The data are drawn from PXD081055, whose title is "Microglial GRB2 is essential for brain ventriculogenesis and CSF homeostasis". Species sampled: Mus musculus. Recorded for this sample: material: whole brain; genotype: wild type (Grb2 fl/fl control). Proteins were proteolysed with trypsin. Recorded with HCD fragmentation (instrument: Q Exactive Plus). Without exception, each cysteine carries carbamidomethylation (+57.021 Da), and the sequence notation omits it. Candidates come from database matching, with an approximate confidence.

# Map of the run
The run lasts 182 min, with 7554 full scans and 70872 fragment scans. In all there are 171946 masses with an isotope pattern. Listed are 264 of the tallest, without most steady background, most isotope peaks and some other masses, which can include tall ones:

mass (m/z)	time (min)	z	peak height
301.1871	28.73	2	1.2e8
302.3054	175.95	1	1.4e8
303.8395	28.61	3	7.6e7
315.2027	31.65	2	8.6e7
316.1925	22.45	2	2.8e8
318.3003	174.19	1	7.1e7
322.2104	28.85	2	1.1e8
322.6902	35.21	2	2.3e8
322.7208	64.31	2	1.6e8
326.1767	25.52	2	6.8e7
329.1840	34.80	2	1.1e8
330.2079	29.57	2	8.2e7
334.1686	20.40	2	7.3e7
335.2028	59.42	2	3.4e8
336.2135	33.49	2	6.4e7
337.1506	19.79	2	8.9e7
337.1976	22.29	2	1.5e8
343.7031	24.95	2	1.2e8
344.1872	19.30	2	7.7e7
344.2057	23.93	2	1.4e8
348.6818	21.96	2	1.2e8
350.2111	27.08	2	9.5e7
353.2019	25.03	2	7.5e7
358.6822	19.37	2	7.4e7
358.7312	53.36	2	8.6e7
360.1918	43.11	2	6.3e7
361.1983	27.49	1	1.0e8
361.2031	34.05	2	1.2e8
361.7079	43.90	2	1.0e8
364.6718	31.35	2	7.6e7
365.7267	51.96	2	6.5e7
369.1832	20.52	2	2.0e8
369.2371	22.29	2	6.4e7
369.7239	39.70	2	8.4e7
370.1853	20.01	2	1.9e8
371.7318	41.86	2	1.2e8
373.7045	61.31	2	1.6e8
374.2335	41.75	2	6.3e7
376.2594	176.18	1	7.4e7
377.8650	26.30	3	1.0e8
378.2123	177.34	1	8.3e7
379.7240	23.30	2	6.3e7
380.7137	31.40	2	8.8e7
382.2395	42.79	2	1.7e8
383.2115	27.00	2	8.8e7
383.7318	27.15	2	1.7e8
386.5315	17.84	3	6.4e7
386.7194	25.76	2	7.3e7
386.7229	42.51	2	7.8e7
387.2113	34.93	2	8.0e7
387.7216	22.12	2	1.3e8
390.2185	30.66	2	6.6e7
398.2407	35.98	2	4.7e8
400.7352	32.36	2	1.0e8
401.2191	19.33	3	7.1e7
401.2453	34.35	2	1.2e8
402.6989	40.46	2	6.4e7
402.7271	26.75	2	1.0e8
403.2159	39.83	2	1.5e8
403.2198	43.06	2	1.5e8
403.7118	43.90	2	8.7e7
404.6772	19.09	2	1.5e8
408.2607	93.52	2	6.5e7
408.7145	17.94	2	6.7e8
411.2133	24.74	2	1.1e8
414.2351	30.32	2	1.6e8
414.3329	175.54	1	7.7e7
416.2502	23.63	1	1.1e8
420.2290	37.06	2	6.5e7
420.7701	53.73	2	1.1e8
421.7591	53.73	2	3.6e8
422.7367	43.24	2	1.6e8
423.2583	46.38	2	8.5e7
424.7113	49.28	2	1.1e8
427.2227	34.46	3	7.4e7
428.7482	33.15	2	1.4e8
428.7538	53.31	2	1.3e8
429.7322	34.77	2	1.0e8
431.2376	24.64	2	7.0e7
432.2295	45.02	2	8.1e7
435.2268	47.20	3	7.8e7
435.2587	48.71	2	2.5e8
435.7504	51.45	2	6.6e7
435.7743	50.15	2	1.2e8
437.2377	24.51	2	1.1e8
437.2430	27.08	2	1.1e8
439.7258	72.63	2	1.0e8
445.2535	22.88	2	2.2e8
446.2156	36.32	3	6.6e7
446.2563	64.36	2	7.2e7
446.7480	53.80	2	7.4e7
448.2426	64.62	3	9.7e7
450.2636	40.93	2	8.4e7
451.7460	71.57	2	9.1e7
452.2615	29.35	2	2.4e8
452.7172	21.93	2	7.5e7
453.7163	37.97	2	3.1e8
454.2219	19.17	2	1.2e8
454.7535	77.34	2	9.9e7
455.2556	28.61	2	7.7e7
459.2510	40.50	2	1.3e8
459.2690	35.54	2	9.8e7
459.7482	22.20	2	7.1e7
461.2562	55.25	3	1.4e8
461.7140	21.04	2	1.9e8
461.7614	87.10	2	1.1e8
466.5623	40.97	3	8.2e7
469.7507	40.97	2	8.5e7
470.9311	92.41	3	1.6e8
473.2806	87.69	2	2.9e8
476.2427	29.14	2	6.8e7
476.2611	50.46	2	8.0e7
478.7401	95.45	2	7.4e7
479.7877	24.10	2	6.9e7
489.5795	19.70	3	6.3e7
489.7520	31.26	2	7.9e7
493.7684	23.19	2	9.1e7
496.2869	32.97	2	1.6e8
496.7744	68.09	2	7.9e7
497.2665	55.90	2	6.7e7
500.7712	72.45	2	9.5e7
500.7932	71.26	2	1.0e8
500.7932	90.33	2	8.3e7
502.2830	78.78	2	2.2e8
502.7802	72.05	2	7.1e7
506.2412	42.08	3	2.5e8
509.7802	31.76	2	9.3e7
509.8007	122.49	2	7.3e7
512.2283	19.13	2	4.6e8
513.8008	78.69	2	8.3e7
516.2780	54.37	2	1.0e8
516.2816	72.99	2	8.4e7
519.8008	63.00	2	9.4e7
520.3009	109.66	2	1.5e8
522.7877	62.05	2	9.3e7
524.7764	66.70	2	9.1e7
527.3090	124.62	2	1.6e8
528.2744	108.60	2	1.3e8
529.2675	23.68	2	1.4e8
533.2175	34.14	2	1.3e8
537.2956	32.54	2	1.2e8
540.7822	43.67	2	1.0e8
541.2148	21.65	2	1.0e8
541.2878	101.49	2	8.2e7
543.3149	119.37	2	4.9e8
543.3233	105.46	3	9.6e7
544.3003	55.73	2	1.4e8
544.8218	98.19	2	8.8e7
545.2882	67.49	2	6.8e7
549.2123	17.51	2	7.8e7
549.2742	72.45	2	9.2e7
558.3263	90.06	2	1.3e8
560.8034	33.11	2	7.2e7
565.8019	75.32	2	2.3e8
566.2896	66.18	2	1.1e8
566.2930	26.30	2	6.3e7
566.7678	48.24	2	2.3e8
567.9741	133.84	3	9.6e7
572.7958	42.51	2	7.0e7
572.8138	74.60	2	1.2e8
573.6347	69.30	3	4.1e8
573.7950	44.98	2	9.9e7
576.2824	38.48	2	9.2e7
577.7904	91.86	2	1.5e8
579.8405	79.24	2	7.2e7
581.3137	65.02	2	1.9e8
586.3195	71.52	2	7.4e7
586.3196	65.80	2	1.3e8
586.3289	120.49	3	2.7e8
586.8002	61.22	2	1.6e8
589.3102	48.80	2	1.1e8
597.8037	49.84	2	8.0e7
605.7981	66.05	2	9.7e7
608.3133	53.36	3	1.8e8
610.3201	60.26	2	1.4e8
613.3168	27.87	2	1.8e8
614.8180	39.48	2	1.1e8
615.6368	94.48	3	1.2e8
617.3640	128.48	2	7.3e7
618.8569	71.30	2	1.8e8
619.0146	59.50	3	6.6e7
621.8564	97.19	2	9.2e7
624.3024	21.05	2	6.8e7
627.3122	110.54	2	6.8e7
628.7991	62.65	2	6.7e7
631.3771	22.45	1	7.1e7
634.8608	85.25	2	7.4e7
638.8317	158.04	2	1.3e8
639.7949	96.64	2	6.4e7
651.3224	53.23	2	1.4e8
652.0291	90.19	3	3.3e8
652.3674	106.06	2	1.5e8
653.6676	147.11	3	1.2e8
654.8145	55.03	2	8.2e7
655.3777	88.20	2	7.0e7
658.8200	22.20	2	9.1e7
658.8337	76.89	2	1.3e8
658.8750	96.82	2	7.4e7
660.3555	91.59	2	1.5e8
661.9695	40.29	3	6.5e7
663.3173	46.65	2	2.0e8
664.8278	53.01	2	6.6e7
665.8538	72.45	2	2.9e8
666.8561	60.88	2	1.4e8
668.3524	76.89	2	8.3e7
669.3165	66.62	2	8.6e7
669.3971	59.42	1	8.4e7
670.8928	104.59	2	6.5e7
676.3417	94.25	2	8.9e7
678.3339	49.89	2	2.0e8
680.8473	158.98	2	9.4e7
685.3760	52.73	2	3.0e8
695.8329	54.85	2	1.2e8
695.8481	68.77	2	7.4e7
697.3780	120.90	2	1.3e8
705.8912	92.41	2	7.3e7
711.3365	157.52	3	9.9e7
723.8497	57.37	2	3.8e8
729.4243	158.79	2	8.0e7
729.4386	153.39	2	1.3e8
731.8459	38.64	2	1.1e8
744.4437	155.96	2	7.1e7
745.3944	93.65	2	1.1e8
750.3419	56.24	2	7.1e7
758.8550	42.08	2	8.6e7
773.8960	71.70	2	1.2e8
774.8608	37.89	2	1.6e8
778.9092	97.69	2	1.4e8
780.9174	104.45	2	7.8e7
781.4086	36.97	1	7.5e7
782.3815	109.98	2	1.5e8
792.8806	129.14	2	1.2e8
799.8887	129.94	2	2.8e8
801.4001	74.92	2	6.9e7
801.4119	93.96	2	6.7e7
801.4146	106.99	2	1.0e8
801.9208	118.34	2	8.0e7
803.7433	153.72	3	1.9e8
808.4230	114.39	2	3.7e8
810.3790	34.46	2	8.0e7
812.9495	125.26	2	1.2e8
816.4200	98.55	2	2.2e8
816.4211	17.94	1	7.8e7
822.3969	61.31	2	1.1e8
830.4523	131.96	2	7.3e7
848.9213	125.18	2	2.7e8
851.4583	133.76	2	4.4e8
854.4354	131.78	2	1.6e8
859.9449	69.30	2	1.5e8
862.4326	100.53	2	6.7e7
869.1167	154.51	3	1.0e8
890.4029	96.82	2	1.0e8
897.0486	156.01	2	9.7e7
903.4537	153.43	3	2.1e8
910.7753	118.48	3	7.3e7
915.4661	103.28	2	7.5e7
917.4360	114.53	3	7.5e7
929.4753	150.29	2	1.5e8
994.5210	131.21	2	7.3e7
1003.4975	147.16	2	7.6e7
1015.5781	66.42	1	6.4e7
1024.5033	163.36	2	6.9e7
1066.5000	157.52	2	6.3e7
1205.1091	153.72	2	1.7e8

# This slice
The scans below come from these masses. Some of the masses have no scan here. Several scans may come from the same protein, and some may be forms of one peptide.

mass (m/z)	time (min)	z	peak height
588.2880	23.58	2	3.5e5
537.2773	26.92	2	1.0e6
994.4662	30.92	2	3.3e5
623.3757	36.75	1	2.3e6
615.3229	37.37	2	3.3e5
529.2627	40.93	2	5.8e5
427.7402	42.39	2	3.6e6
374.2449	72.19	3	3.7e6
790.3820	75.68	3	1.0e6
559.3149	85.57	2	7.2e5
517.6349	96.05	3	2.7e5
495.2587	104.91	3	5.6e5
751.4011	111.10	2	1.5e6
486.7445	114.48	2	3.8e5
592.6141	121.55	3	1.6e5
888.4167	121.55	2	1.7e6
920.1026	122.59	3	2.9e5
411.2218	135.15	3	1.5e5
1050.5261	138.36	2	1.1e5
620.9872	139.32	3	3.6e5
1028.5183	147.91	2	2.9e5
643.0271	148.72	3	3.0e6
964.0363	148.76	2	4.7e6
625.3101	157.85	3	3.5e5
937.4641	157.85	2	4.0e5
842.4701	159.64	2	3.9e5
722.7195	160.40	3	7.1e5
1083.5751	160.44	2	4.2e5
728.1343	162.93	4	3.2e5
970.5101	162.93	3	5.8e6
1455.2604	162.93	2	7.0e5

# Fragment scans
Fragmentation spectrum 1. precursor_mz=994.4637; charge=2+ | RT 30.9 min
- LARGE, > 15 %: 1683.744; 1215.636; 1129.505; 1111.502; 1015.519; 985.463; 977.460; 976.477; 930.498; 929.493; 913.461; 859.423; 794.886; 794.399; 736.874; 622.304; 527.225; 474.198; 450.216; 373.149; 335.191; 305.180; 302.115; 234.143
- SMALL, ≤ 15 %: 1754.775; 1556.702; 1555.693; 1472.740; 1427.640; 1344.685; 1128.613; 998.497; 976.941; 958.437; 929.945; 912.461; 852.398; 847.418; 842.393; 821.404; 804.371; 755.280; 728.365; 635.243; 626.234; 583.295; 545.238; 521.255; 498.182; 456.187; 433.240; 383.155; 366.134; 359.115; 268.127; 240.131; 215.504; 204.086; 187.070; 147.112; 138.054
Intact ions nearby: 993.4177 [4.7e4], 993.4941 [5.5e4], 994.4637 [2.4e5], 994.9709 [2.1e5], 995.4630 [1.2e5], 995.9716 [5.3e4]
Identified fragments: 985.463 parent-H2O²⁺, 859.423 y8, 1129.505 b10, 794.399 y14²⁺, 234.143 y2, 736.874 y13²⁺, 1215.636 y11, 305.180 y3, 1015.519 y9, 1111.502 b10-H2O, 1683.744 b15, 147.112 y1, 1556.702 b14 13C, 187.070 b2, 929.945 y17²⁺, 1344.685 y12, 1555.693 b14, 1427.640 b13, 383.155 b4-H2O, 1128.613 y10, 498.182 b5-H2O, 728.365 y13-NH3²⁺, 1472.740 y13, 1754.775 b16, 359.115 int DDQ, 268.127 b3-H2O, 842.393 b15²⁺, 755.280 b7-H2O, 626.234 b6-H2O, 998.497 y9-NH3, 433.240 y4
Match: EGVDDQESLRPSNQQASK
ID confidence: probable, 90%
Source protein: Secretogranin-1 (Chgb, P16014)

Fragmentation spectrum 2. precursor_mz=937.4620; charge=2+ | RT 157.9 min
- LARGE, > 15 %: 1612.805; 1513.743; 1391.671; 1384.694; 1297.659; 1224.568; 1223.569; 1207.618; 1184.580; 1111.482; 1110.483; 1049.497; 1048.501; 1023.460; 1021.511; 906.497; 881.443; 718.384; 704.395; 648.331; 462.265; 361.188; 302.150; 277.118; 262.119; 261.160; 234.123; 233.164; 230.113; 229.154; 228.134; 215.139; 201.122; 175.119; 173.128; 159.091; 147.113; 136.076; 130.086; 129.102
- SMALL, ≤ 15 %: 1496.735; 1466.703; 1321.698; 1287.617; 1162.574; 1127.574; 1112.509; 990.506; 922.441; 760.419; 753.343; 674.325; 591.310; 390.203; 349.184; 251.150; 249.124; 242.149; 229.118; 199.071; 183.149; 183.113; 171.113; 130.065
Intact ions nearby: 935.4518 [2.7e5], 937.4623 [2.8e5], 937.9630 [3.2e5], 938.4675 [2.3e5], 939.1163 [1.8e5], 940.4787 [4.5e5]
Identified fragments: 1184.580 y10, 234.123 a2, 1513.743 y13, 262.119 b2, 361.188 b3, 1021.511 y9, 1384.694 y12, 136.076 Y immonium, 175.119 y1, 906.497 y8, 201.122 int SL, 1297.659 y11, 462.265 y4, 173.128 int SL-CO, 704.395 y6, 215.139 int TL, 183.113 int SL-H2O, 591.310 y5, 349.184 y3, 229.118 int VE
Match: NFVESLYDTTLELSSR
ID confidence: secure, 99%
Source protein: Protein furry homolog (Fry, E9Q8I9)

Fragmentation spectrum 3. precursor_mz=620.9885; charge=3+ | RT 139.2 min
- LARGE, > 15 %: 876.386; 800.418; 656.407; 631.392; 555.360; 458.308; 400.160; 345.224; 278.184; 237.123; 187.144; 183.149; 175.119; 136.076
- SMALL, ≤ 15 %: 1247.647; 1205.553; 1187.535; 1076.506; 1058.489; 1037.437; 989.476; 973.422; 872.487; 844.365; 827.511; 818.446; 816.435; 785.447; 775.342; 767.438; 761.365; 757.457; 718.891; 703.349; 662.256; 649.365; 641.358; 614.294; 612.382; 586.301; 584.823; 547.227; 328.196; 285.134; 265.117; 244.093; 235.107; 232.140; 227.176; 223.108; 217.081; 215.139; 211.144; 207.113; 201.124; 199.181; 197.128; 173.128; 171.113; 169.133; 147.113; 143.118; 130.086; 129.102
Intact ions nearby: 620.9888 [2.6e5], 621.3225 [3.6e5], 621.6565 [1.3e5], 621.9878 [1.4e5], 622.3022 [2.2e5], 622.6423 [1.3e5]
Identified fragments: 555.360 y5, 187.144 a2, 345.224 y3, 175.119 y1, 278.184 y5²⁺, 656.407 y6, 876.386 b7, 458.308 y4, 183.149 int PI-CO, 400.160 int DFH, 232.140 y2, 989.476 b8, 173.128 int IS-CO, 215.139 b2, 211.144 int PI, 614.294 b5, 199.181 int II-CO, 872.487 y8, 201.124 int IS, 785.447 y7, 1058.489 b9-H2O, 547.227 int DFHF, 285.134 int FH, 761.365 b6, 767.438 y7-H2O, 171.113 int IG, 217.081 int SE, 1205.553 b10, 586.301 a5, 1187.535 b10-H2O, 143.118 int IG-CO, 328.196 y3-NH3, 227.176 int II, 1247.647 y11, 197.128 b2-H2O, 1076.506 b9
Match: TLDFHFDISETPIIGR
ID confidence: secure, 99%
Source protein: Protein furry homolog (Fry, E9Q8I9)

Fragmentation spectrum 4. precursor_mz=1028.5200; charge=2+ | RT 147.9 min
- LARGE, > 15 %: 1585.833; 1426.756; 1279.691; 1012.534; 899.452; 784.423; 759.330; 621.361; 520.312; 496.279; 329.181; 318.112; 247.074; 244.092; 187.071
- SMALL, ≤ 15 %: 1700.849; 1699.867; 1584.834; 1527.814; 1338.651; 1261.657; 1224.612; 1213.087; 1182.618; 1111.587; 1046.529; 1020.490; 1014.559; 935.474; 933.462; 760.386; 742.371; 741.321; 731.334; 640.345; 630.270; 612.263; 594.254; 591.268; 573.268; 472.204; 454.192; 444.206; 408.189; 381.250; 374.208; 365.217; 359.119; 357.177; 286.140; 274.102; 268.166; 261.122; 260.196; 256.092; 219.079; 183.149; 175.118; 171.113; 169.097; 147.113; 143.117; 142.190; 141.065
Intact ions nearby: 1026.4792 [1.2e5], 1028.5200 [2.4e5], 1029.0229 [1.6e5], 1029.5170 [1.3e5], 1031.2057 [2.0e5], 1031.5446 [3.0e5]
Identified fragments: 1279.691 y11, 520.312 y4, 899.452 y7, 1012.534 y8, 244.092 b3, 759.330 b8-H2O, 1426.756 y12, 621.361 y5, 784.423 y6, 187.071 b2, 1585.833 y14 13C, 329.181 a4, 496.279 int PAVID, 1584.834 y14, 612.263 b7-H2O, 1111.587 y9, 261.122 int PY, 260.196 y2, 454.192 b5-H2O, 169.097 int PA, 268.166 int PAV, 444.206 a5, 1527.814 y13, 171.113 int GL, 374.208 int PYL, 1699.867 y15, 143.117 int GL-CO, 381.250 int PAVI, 935.474 y17²⁺, 286.140 int GLD, 256.092 int DGT-H2O, 274.102 int DGT, 630.270 b7, 357.177 b4, 472.204 b5, 147.113 y1, 640.345 y11²⁺
Match: GEGLDGTFPAVIDYTPYLK
ID confidence: secure, 99%
Source protein: RUN domain-containing protein 3B (Rundc3b, Q6PDC0)

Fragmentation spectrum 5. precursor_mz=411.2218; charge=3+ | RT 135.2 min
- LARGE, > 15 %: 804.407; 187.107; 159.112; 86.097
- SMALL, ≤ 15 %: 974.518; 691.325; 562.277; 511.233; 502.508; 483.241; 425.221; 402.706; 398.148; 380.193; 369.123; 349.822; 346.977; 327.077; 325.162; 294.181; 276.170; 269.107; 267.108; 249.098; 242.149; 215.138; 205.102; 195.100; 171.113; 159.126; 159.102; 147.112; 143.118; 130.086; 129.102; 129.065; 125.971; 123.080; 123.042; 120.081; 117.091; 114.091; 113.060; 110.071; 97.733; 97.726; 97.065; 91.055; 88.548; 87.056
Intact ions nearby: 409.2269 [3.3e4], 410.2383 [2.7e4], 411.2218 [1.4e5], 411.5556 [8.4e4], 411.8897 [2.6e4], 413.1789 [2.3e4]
Identified fragments: 159.112 a2, 86.097 L/I immonium, 804.407 y6, 187.107 b2, 143.118 int VA-CO, 691.325 y5, 120.081 F immonium, 147.112 y1, 425.221 y3, 242.149 int AGI, 380.193 int LEH, 110.071 H immonium, 129.102 y1-H2O, 562.277 y4, 402.706 y6²⁺, 130.086 y1-NH3, 294.181 y2, 269.107 int HM, 171.113 int VA, 398.148 int EHM, 267.108 int EH, 974.518 y8, 129.065 int AG, 276.170 y2-H2O, 511.233 int LEHM, 249.098 int EH-H2O
Match: SVAGILEHMFK
ID confidence: secure, 99%
Source protein: NAD(+) hydrolase SARM1 (Sarm1, Q6PDS3)

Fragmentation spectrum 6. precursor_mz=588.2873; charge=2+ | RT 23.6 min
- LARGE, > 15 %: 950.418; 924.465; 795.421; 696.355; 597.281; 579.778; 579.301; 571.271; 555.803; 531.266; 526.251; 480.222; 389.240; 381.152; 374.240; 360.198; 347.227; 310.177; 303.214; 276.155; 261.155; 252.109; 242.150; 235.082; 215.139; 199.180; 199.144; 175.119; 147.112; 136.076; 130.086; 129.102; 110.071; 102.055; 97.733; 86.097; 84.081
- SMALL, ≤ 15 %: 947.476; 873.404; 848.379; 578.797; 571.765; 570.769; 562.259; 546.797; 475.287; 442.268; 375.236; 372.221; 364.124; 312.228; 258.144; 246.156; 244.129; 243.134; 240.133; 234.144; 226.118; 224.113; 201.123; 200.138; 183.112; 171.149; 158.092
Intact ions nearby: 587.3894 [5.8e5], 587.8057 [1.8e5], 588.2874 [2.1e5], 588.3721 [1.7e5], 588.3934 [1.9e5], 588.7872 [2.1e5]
Identified fragments: 129.102 y1-H2O, 147.112 y1, 84.081 K-NH3 immonium, 252.109 b2, 310.177 y2, 235.082 b2-NH3, 924.465 y8, 381.152 b3, 136.076 Y immonium, 130.086 y1-NH3, 795.421 y7, 110.071 H immonium, 696.355 y6, 579.778 parent-NH3²⁺, 480.222 b4, 102.055 E immonium, 597.281 y5, 526.251 y4, 531.266 y9²⁺, 258.144 int VAS, 562.259 b5-NH3, 364.124 b3-NH3, 240.133 int VAS-H2O, 224.113 a2
Match: NHEVVASEYK
ID confidence: secure, 99%
Source protein: Girdin (Ccdc88a, Q5SNZ0)

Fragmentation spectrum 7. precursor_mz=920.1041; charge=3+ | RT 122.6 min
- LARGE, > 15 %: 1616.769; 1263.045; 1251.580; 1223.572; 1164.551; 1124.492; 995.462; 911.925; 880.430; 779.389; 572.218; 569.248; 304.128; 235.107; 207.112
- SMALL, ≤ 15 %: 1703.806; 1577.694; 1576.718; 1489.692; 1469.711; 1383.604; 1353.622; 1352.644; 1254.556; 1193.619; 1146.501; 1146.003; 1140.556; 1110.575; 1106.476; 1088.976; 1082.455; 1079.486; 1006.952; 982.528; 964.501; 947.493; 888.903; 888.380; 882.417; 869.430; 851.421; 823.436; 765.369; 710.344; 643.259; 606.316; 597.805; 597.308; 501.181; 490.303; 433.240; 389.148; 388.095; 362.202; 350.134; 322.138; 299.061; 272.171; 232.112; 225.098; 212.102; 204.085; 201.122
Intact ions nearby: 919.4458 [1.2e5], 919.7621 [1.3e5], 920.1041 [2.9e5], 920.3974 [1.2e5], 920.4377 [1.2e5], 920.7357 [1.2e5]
Identified fragments: 779.389 y6, 880.430 y7, 1616.769 b14-NH3, 1124.492 y9, 569.248 y4, 995.462 y8, 1223.572 y10, 1383.604 y11, 888.380 y14²⁺, 982.528 b9, 1193.619 b11-H2O, 1110.575 b10, 851.421 b8-H2O, 869.430 b8, 1106.476 y9-H2O, 964.501 b9-H2O, 389.148 int CVE
Match: VPSINQETIQTYCVEDTPICFSR as its M+1 isotope
ID confidence: probable, 90%
Source protein: Adenomatous polyposis coli protein (Apc, Q61315)

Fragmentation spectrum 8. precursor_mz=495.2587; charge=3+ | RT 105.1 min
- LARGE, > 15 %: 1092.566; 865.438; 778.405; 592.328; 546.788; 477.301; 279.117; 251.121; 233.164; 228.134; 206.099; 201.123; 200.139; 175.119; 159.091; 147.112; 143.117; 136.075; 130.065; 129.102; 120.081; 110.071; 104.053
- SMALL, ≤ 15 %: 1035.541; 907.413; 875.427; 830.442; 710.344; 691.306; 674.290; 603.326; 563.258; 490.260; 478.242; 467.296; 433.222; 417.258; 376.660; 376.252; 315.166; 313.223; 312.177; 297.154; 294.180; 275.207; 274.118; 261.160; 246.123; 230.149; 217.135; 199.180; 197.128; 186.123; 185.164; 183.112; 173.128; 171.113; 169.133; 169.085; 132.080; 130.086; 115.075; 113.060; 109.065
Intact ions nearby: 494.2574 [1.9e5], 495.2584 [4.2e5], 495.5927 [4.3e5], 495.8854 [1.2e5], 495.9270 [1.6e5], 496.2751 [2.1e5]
Identified fragments: 251.121 a2, 120.081 F immonium, 129.102 y1-H2O, 1092.566 y10, 104.053 M immonium, 865.438 y7, 233.164 int FI-CO, 228.134 int IGG, 592.328 y5, 159.091 W immonium, 778.405 y6, 147.112 y1, 279.117 b2, 546.788 y10²⁺, 477.301 y4, 201.123 int LS, 143.117 int IG-CO, 130.086 y1-NH3, 171.113 int IG, 261.160 int FI, 315.166 int GGLS, 603.326 y11²⁺, 1035.541 y9, 230.149 y4-H2O²⁺, 173.128 int LS-CO, 183.112 int LS-H2O, 433.222 y7²⁺, 275.207 y2, 376.252 y3, 246.123 int SW-CO, 274.118 int SW
Match: MFIGGLSWDTTKK
ID confidence: secure, 99%
Source protein: Heterogeneous nuclear ribonucleoprotein D0 (Hnrnpd, Q60668)

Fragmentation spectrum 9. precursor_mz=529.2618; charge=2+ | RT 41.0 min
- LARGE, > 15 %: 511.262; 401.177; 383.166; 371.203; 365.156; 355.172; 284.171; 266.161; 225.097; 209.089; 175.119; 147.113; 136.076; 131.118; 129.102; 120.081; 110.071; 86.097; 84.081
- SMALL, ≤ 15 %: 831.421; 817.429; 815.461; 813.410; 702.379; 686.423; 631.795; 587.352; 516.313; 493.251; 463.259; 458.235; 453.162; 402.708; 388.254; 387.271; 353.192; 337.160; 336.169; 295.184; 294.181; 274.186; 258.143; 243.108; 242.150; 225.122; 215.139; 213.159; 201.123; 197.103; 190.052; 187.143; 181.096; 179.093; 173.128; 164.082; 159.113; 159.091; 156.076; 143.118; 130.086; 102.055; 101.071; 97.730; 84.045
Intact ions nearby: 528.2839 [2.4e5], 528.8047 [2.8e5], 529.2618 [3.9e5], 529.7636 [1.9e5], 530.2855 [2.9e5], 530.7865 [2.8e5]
Identified fragments: 86.097 L/I immonium, 175.119 y1, 209.089 b2-H2O, 84.045 E-H2O immonium, 587.352 y5, 102.055 a1, 387.271 y3, 702.379 y6, 516.313 y4, 453.162 b4-H2O, 831.421 y7, 274.186 y2, 813.410 y7-H2O, 294.181 y5²⁺
Match: EPEDAELVR
ID confidence: secure, 99%
Source protein: A-kinase anchor protein 7 isoform alpha (Akap7, O55074)

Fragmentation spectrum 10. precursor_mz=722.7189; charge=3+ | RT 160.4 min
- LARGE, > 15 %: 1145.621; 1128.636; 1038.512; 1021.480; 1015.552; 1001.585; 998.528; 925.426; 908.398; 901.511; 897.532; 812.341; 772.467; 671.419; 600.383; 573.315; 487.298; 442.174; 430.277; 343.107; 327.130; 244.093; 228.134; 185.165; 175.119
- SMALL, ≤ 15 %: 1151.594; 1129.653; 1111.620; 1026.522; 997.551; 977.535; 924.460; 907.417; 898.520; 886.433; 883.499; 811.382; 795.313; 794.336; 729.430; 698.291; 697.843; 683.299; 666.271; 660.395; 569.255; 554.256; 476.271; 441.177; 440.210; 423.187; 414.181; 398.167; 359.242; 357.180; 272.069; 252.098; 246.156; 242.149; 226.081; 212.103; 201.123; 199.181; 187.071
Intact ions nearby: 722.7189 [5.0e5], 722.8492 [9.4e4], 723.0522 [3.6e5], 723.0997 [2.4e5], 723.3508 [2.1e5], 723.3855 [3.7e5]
Identified fragments: 487.298 y5, 772.467 y8, 600.383 y6, 671.419 y7, 1015.552 y10, 925.426 b8, 812.341 b7, 1038.512 b9, 901.511 y9, 327.130 b3, 175.119 y1, 908.398 b8-NH3, 1128.636 y11, 1021.480 b9-NH3, 244.093 int NE, 998.528 y10-NH3, 430.277 y4, 228.134 int NL, 795.313 b7-NH3, 554.256 b5, 683.299 b6, 1111.620 y11-NH3, 907.417 b8-H2O, 883.499 y9-H2O, 359.242 y3, 440.210 int PDNL, 226.081 int NE-H2O, 246.156 y2, 1151.594 b10, 997.551 y10-H2O, 242.149 int ALG, 569.255 int PDNLE, 794.336 b7-H2O, 212.103 b2, 441.177 b4, 666.271 b6-NH3
Match: NPDNLEELLLNETALGALAR
ID confidence: secure, 99%
Source protein: Kinesin-associated protein 3 (Kifap3, P70188)

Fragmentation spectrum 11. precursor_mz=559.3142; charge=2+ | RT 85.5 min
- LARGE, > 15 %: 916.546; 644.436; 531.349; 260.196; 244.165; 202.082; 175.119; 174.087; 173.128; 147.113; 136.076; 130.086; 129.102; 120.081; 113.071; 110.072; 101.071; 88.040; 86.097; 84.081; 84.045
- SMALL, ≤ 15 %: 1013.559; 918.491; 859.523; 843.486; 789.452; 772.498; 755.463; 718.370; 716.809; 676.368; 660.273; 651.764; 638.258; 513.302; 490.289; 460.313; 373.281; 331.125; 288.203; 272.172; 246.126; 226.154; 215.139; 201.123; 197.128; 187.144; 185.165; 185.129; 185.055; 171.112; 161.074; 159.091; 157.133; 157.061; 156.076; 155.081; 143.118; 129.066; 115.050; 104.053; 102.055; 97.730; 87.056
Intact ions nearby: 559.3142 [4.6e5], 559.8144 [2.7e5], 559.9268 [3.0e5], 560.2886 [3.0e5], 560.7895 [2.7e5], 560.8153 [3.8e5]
Identified fragments: 86.097 L/I immonium, 129.102 y1-H2O, 202.082 b2, 147.113 y1, 84.081 K-NH3 immonium, 174.087 a2, 84.045 Q-NH3 immonium, 916.546 y9, 531.349 y5, 130.086 y1-NH3, 260.196 y2, 644.436 y6, 101.071 Q immonium, 87.056 a1, 460.313 y4, 859.523 y8, 185.055 b2-NH3, 772.498 y7, 373.281 y3, 755.463 y7-NH3
Match: NSGSQLASLLK
ID confidence: secure, 99%
Source protein: NAD(+) hydrolase SARM1 (Sarm1, Q6PDS3)
Looks chimeric with: SNELWTEIK [z=2] - 331.125 b3, 490.289 y4, 676.368 y5, 789.452 y6, 918.491 y7

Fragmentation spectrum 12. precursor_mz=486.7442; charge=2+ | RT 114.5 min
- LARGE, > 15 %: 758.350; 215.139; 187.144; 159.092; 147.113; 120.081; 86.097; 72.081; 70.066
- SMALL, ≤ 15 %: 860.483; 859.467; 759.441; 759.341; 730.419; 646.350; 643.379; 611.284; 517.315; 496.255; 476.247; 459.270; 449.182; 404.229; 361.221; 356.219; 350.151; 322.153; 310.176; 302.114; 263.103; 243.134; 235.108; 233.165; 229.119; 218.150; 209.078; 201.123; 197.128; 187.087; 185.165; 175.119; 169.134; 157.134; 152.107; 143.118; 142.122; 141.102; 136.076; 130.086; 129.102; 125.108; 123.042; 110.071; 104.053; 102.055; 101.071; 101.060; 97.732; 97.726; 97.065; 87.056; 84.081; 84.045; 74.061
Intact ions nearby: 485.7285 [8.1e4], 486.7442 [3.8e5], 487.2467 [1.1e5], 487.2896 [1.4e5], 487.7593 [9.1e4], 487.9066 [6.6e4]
Identified fragments: 86.097 L/I immonium, 187.144 a2, 159.092 W immonium, 758.350 y5, 215.139 b2, 120.081 F immonium, 147.113 y1, 310.176 y2, 496.255 y3, 129.102 y1-H2O, 74.061 a1, 449.182 int FDW, 84.081 K-NH3 immonium, 136.076 Y immonium, 130.086 y1-NH3, 197.128 b2-H2O, 611.284 y4, 302.114 int DW, 322.153 int WY-CO, 263.103 int FD, 350.151 int WY, 235.108 int FD-CO
Match: TLFDWYK
ID confidence: secure, 99%
Source protein: Protein furry homolog (Fry, E9Q8I9)

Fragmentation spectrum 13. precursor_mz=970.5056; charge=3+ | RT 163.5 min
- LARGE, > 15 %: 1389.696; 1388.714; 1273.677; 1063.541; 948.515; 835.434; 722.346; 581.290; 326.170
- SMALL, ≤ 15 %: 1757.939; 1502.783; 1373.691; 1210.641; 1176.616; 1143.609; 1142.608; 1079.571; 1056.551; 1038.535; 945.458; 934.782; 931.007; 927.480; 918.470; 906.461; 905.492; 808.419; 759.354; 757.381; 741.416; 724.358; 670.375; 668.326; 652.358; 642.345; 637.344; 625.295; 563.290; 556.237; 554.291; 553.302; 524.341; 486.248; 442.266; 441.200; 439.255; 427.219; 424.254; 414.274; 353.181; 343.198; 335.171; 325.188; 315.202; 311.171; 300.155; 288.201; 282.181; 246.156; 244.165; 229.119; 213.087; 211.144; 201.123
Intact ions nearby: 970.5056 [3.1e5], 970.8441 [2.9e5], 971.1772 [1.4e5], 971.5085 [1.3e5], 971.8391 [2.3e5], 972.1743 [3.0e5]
Identified fragments: 722.346 y6, 1273.677 y11, 581.290 int PGPTLD, 835.434 y7, 1388.714 y12, 948.515 y8, 1063.541 y9, 326.170 int LDP, 1389.696 y27-H2O²⁺, 427.219 int PTLD, 439.255 int LDPL, 246.156 y2, 670.375 b7, 927.480 y17²⁺, 1056.551 b11, 741.416 b8, 201.123 int LD-CO, 1176.616 y10, 652.358 b7-H2O, 442.266 b5, 353.181 int PGPT, 441.200 int DPLD, 424.254 b5-H2O, 211.144 int PL, 300.155 int LDA, 315.202 a4, 325.188 b4-H2O, 1210.641 b13, 918.470 y17-H2O²⁺, 1038.535 b11-H2O, 343.198 b4, 637.344 y11²⁺, 229.119 int LD, 625.295 y5, 414.274 a5, 213.087 int DP
Match: LAASVLDALDSPGPTLDPLDLLPYSEAR
ID confidence: secure, 99%
Source protein: Zinc finger CCCH type containing 7B (Zc3h7b, F8VPP8)

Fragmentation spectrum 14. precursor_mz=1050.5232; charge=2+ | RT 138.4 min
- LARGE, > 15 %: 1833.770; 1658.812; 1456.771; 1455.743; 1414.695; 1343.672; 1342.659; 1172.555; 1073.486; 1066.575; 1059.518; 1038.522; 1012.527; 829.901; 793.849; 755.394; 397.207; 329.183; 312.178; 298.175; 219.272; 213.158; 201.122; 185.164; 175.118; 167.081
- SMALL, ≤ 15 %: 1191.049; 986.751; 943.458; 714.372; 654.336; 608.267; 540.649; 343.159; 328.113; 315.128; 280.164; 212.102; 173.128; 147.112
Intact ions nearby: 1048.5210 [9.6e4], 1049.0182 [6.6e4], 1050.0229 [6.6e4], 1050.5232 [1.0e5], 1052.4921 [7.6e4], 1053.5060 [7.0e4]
Identified fragments: 1343.672 y13 13C, 1342.659 y13, 1172.555 y11, 1012.527 y10, 1455.743 y14, 397.207 y3, 755.394 y7, 298.175 int PSL, 328.113 b3-H2O, 147.112 y1, 280.164 int PSL-H2O, 654.336 y6
Match: EDTPSLLGLCGSLTSVASYK as its M+2 isotope
ID confidence: probable, 90%
Source protein: RUN domain-containing protein 3B (Rundc3b, Q6PDC0)

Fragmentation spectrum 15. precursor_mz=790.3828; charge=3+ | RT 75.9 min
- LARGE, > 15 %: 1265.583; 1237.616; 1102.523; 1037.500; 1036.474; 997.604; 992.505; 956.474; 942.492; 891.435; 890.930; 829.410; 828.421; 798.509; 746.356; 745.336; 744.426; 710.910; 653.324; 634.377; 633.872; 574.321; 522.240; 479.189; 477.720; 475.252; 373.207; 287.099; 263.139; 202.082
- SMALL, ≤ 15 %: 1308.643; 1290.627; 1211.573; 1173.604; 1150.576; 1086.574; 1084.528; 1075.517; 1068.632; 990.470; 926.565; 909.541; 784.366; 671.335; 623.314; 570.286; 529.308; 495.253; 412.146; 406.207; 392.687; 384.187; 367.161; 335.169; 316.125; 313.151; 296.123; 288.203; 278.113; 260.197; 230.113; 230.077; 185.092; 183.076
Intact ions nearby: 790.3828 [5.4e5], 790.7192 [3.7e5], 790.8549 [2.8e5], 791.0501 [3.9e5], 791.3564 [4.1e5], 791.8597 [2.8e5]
Identified fragments: 891.435 y18-H2O²⁺, 475.252 y4, 744.426 y7, 653.324 b7-H2O, 574.321 y5, 992.505 y9, 1237.616 y12, 384.187 b4-H2O, 671.335 b7, 1150.576 y11, 1173.604 y12-CH4SO, 570.286 b6, 230.113 b2, 1086.574 y11-CH4SO, 1308.643 y13, 313.151 b3-H2O, 1290.627 y13-H2O, 990.470 b10, 784.366 parent-H2O³⁺
Match: QTTAPATMSTAASGTTM[+15.9949]GLVEQAK
ID confidence: probable, 90%
Source protein: Calcium/calmodulin-dependent protein kinase type II subunit beta (Camk2b, P28652)

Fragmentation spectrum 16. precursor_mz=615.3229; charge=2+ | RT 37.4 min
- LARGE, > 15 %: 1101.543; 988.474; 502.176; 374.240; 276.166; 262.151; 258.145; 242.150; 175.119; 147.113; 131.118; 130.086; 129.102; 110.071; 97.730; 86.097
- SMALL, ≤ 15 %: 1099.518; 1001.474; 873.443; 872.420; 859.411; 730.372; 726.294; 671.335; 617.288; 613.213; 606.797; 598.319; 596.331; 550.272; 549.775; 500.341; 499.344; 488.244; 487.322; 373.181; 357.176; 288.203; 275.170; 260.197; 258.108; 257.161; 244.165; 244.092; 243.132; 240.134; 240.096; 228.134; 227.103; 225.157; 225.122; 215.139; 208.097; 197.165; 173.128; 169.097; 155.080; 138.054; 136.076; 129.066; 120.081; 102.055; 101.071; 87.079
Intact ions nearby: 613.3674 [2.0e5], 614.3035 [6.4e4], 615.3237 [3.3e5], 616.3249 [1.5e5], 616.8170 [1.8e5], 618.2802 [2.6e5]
Identified fragments: 86.097 L/I immonium, 175.119 y1, 1101.543 y9, 262.151 y2, 102.055 E immonium, 730.372 y6, 488.244 y4, 859.411 y7, 373.181 y3-H2O, 617.288 y5, 596.331 b5-NH3, 357.176 y6-NH3²⁺, 225.157 b2-NH3
Match: KLEELEPESR
ID confidence: secure, 99%
Source protein: Large ribosomal subunit protein mL54 (Mrpl54, Q9CPW3)

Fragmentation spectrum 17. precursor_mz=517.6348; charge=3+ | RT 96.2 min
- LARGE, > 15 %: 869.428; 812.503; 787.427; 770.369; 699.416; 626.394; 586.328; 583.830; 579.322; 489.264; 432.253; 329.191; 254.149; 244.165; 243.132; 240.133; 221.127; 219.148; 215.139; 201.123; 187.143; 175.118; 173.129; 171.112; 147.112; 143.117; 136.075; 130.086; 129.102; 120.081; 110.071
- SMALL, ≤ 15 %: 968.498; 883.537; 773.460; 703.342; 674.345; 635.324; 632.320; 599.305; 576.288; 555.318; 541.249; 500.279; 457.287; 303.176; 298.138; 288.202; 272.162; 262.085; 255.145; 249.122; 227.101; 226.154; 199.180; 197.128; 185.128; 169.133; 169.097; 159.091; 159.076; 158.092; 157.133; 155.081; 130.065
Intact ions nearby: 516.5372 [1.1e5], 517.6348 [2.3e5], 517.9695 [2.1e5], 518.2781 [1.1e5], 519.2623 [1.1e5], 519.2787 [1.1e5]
Identified fragments: 175.118 y1, 699.416 y6, 583.830 y11²⁺, 586.328 y5, 329.191 y3, 812.503 y7, 254.149 b3-H2O, 171.112 b2, 244.165 a3, 143.117 a2, 555.318 y10²⁺, 272.162 b3, 158.092 y1-NH3, 457.287 y4, 298.138 int PEA, 883.537 y8
Match: LGTIGPEALLEKPGR
ID confidence: secure, 99%
Source protein: Uncharacterized protein C6orf47 homolog (D17h6s53e, Q9Z1R4)

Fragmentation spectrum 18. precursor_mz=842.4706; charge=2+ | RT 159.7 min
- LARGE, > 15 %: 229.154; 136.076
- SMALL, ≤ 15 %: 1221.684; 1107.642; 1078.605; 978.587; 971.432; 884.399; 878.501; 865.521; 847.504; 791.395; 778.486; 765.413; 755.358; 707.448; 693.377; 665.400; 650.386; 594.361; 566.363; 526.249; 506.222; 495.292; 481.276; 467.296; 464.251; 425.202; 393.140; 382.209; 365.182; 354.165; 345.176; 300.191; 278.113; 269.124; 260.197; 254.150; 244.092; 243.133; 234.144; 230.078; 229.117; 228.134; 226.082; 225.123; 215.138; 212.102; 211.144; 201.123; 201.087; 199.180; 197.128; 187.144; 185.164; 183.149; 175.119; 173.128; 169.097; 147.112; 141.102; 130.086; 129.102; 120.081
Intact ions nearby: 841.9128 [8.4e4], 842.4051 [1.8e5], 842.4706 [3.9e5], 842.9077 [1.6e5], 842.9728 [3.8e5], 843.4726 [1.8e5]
Identified fragments: 229.154 y2, 136.076 Y immonium, 594.361 b6, 481.276 int PNGLV, 215.138 int LE-CO, 1221.684 b12, 382.209 b4, 847.504 b9-H2O, 201.123 int SL, 300.191 y3, 707.448 b7, 1107.642 b11, 173.128 int SL-CO, 243.133 int LE, 778.486 b8, 865.521 b9, 183.149 a2, 169.097 int AP, 225.123 int LE-H2O, 566.363 a6, 226.082 int EN-H2O, 495.292 b5, 212.102 int PN, 978.587 b10, 278.113 int NY, 467.296 a5, 269.124 int PNG, 244.092 int EN, 211.144 b2, 141.102 int AP-CO, 365.182 b4-NH3
Match: LPNGLVIASLENYAPL
ID confidence: secure, 99%
Source protein: Cytochrome b-c1 complex subunit 2, mitochondrial (Uqcrc2, Q9DB77)

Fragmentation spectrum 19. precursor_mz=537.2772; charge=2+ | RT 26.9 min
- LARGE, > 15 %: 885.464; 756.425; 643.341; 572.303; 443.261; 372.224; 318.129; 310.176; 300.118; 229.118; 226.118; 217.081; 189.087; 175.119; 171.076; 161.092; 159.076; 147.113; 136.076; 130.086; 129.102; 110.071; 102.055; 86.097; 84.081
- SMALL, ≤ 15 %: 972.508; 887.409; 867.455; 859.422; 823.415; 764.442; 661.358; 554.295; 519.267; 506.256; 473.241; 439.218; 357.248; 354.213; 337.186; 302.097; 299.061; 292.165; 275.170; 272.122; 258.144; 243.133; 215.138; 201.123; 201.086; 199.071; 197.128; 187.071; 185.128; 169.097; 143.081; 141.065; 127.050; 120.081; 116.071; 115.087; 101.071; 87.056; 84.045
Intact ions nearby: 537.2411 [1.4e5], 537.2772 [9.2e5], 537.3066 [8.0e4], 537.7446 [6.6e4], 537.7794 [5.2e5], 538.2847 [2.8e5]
Identified fragments: 372.224 y3, 643.341 y6, 129.102 y1-H2O, 443.261 y4, 300.118 b3-H2O, 756.425 y7, 161.092 a2, 86.097 L/I immonium, 189.087 b2, 147.113 y1, 102.055 E immonium, 171.076 b2-H2O, 84.081 K-NH3 immonium, 572.303 y5, 885.464 y8, 318.129 b3, 226.118 int PQ, 217.081 int SE, 130.086 y1-NH3, 84.045 E-H2O immonium, 101.071 Q immonium, 199.071 int SE-H2O, 272.122 int AEA, 215.138 int EL-CO, 258.144 y2-NH3, 972.508 y9, 201.086 int AE, 554.295 y5-H2O, 867.455 y8-H2O, 354.213 y3-H2O, 275.170 y2, 243.133 int EL, 169.097 int AP, 185.128 int LA
Match: TSELAEAPQK
ID confidence: secure, 99%
Source protein: Girdin (Ccdc88a, Q5SNZ0)

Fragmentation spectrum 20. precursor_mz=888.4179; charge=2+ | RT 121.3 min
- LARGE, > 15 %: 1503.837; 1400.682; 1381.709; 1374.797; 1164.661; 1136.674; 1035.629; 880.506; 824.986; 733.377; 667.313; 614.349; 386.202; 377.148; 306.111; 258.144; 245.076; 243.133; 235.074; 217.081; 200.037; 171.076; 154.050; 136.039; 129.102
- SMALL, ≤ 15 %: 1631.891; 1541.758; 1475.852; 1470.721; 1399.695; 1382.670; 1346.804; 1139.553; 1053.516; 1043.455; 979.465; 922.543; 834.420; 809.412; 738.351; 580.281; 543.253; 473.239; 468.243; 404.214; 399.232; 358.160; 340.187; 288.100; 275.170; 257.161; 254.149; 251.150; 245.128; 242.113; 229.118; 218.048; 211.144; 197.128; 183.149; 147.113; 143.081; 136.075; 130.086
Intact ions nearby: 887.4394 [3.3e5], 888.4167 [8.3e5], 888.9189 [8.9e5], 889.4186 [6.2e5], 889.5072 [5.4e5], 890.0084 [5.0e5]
Identified fragments: 235.074 b2, 306.111 b3, 243.133 y2-H2O, 733.377 y6, 377.148 b4, 171.076 b2-CH4SO, 1399.695 y13, 1541.758 y15, 242.113 b3-CH4SO, 358.160 y3-H2O, 1043.455 b11, 473.239 int PFLD, 834.420 y7, 1470.721 y14, 979.465 b11-CH4SO, 288.100 b3-H2O
Match: SM[+15.9949]AASGNLGHTPFLDEL
ID confidence: probable, 90%
Source protein: Cytochrome b-c1 complex subunit 2, mitochondrial (Uqcrc2, Q9DB77)

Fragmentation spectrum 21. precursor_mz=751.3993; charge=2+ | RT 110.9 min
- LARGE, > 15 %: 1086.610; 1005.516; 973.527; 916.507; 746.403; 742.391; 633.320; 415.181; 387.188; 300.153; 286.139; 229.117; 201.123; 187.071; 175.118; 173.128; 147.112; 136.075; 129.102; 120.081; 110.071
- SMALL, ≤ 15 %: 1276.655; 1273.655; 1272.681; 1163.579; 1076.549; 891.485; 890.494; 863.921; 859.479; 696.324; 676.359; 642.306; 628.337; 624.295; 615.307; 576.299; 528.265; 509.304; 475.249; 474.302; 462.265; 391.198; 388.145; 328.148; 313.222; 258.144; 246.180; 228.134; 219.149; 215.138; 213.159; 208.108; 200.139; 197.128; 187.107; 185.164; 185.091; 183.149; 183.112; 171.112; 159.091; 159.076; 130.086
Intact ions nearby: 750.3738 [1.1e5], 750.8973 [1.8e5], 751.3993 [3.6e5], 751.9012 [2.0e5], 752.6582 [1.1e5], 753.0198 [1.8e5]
Identified fragments: 201.123 a2, 973.527 y10, 229.117 b2, 633.320 y6, 415.181 b4, 746.403 y7, 286.139 b3, 1086.610 y11, 187.071 int GE, 129.102 y1-H2O, 916.507 y9, 147.112 y1, 300.153 int LGE, 387.188 a4, 246.180 y2, 228.134 int IGG, 576.299 y5, 130.086 y1-NH3, 1272.681 y13, 475.249 y4, 642.306 b7, 171.112 int LG, 388.145 int GTND, 859.479 y8, 258.144 a3, 159.076 int GT, 615.307 y6-H2O, 624.295 b7-H2O, 528.265 b5
Match: DLGEIGGIIGTNDVK as its M+1 isotope
ID confidence: probable, 90%

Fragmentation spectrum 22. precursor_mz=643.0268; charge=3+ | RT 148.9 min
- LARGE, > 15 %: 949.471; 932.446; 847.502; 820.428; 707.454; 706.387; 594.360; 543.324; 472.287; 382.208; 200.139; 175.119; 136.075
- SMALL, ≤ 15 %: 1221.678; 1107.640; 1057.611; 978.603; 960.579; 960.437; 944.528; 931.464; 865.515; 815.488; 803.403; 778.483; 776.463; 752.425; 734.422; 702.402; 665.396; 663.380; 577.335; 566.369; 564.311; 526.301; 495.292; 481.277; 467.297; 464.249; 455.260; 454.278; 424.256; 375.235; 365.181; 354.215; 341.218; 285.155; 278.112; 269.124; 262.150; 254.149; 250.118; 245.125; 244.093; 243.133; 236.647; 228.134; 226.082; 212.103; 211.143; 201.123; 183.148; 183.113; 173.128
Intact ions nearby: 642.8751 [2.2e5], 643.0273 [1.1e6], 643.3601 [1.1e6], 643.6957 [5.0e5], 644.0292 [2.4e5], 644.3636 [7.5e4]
Compared with scan 18, this peptide measures about 243.13 Da heavier. Recurring here: scan 18's b4, b5, b6, b8, b9, b10, b11 and b12. Moved by the same mass: scan 18's y2 to 472.287 (y4 here), y3 to 543.324 (y5 here).
Identified fragments: 472.287 y4, 543.324 y5, 820.428 y7, 136.075 Y immonium, 594.360 b6, 706.387 y6, 847.502 b9-H2O, 949.471 y8, 175.119 y1, 932.446 y8-NH3, 382.208 b4, 236.647 y4²⁺, 481.277 int PNGLV, 455.260 y4-NH3, 228.134 y4-NH3²⁺, 778.483 b8, 803.403 y7-NH3, 243.133 int LE, 495.292 b5, 865.515 b9, 285.155 int NGL, 173.128 int SL-CO, 566.369 a6, 201.123 int SL, 250.118 int NY-CO, 375.235 y3, 269.124 int PNG, 354.215 a4, 262.150 y2, 183.148 a2, 467.297 a5, 931.464 y8-H2O, 577.335 b6-NH3, 1107.640 b11, 211.143 b2, 365.181 b4-NH3, 226.082 int EN-H2O, 212.103 int PN, 244.093 int EN, 183.113 int SL-H2O, 278.112 int NY, 1221.678 b12, 454.278 y4-H2O, 960.579 b10-H2O, 978.603 b10, 245.125 y2-NH3, 526.301 y5-NH3
Match: LPNGLVIASLENYAPLSR
ID confidence: secure, 99%
Source protein: Cytochrome b-c1 complex subunit 2, mitochondrial (Uqcrc2, Q9DB77)

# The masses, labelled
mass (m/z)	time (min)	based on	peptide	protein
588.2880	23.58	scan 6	NHEVVASEYK	Ccdc88a
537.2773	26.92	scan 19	TSELAEAPQK	Ccdc88a
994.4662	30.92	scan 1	EGVDDQESLRPSNQQASK	Chgb
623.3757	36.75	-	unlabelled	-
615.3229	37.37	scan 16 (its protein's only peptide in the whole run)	KLEELEPESR	Mrpl54 (rests on one peptide)
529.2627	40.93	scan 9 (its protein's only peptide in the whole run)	EPEDAELVR	Akap7 (rests on one peptide)
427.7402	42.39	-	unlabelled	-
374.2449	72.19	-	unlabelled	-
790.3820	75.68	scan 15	QTTAPATMSTAASGTTM[+15.9949]GLVEQAK	Camk2b
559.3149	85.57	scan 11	NSGSQLASLLK	Sarm1
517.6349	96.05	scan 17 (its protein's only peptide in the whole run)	LGTIGPEALLEKPGR	D17h6s53e (rests on one peptide)
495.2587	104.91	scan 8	MFIGGLSWDTTKK	Hnrnpd
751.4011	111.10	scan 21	DLGEIGGIIGTNDVK as its M+1 isotope	-
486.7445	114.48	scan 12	TLFDWYK	Fry
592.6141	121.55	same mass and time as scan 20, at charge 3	SM[+15.9949]AASGNLGHTPFLDEL	Uqcrc2
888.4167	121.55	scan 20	SM[+15.9949]AASGNLGHTPFLDEL	Uqcrc2
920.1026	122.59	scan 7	VPSINQETIQTYCVEDTPICFSR as its M+1 isotope	Apc
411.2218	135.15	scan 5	SVAGILEHMFK	Sarm1
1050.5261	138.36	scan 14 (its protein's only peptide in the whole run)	EDTPSLLGLCGSLTSVASYK as its M+2 isotope	Rundc3b (rests on one peptide)
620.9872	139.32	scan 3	TLDFHFDISETPIIGR	Fry
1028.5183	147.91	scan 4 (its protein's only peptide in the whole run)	GEGLDGTFPAVIDYTPYLK	Rundc3b (rests on one peptide)
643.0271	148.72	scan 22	LPNGLVIASLENYAPLSR	Uqcrc2
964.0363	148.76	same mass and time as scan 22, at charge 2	LPNGLVIASLENYAPLSR	Uqcrc2
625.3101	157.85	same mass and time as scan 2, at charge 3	NFVESLYDTTLELSSR	Fry
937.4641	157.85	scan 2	NFVESLYDTTLELSSR	Fry
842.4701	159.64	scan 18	LPNGLVIASLENYAPL	Uqcrc2
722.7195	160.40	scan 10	NPDNLEELLLNETALGALAR	Kifap3
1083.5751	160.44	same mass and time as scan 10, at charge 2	NPDNLEELLLNETALGALAR	Kifap3
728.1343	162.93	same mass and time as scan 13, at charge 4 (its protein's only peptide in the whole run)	LAASVLDALDSPGPTLDPLDLLPYSEAR	Zc3h7b (rests on one peptide)
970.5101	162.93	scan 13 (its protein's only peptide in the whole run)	LAASVLDALDSPGPTLDPLDLLPYSEAR	Zc3h7b (rests on one peptide)
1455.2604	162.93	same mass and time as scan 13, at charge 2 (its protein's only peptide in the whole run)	LAASVLDALDSPGPTLDPLDLLPYSEAR	Zc3h7b (rests on one peptide)

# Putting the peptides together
- Scans 2, 3 and 12: 3 peptides of Protein furry homolog (Fry, E9Q8I9). These scans cover residues 127-133, 339-354 and 2335-2350 of its 3020 residues.
- Scans 4 and 14: 2 peptides of RUN domain-containing protein 3B (Rundc3b, Q6PDC0). These scans cover residues 189-207 and 363-382 of its 408 residues.
- Scans 5 and 11: 2 peptides of NAD(+) hydrolase SARM1 (Sarm1, Q6PDS3). These scans cover residues 183-193 and 571-581 of its 724 residues.
- Scans 6 and 19: 2 peptides of Girdin (Ccdc88a, Q5SNZ0). These scans cover residues 439-448 and 1232-1241 of its 1873 residues.
- Scans 18, 20 and 22: 3 peptides of Cytochrome b-c1 complex subunit 2, mitochondrial (Uqcrc2, Q9DB77). These scans cover residues 43-60 and 437-453 of its 453 residues.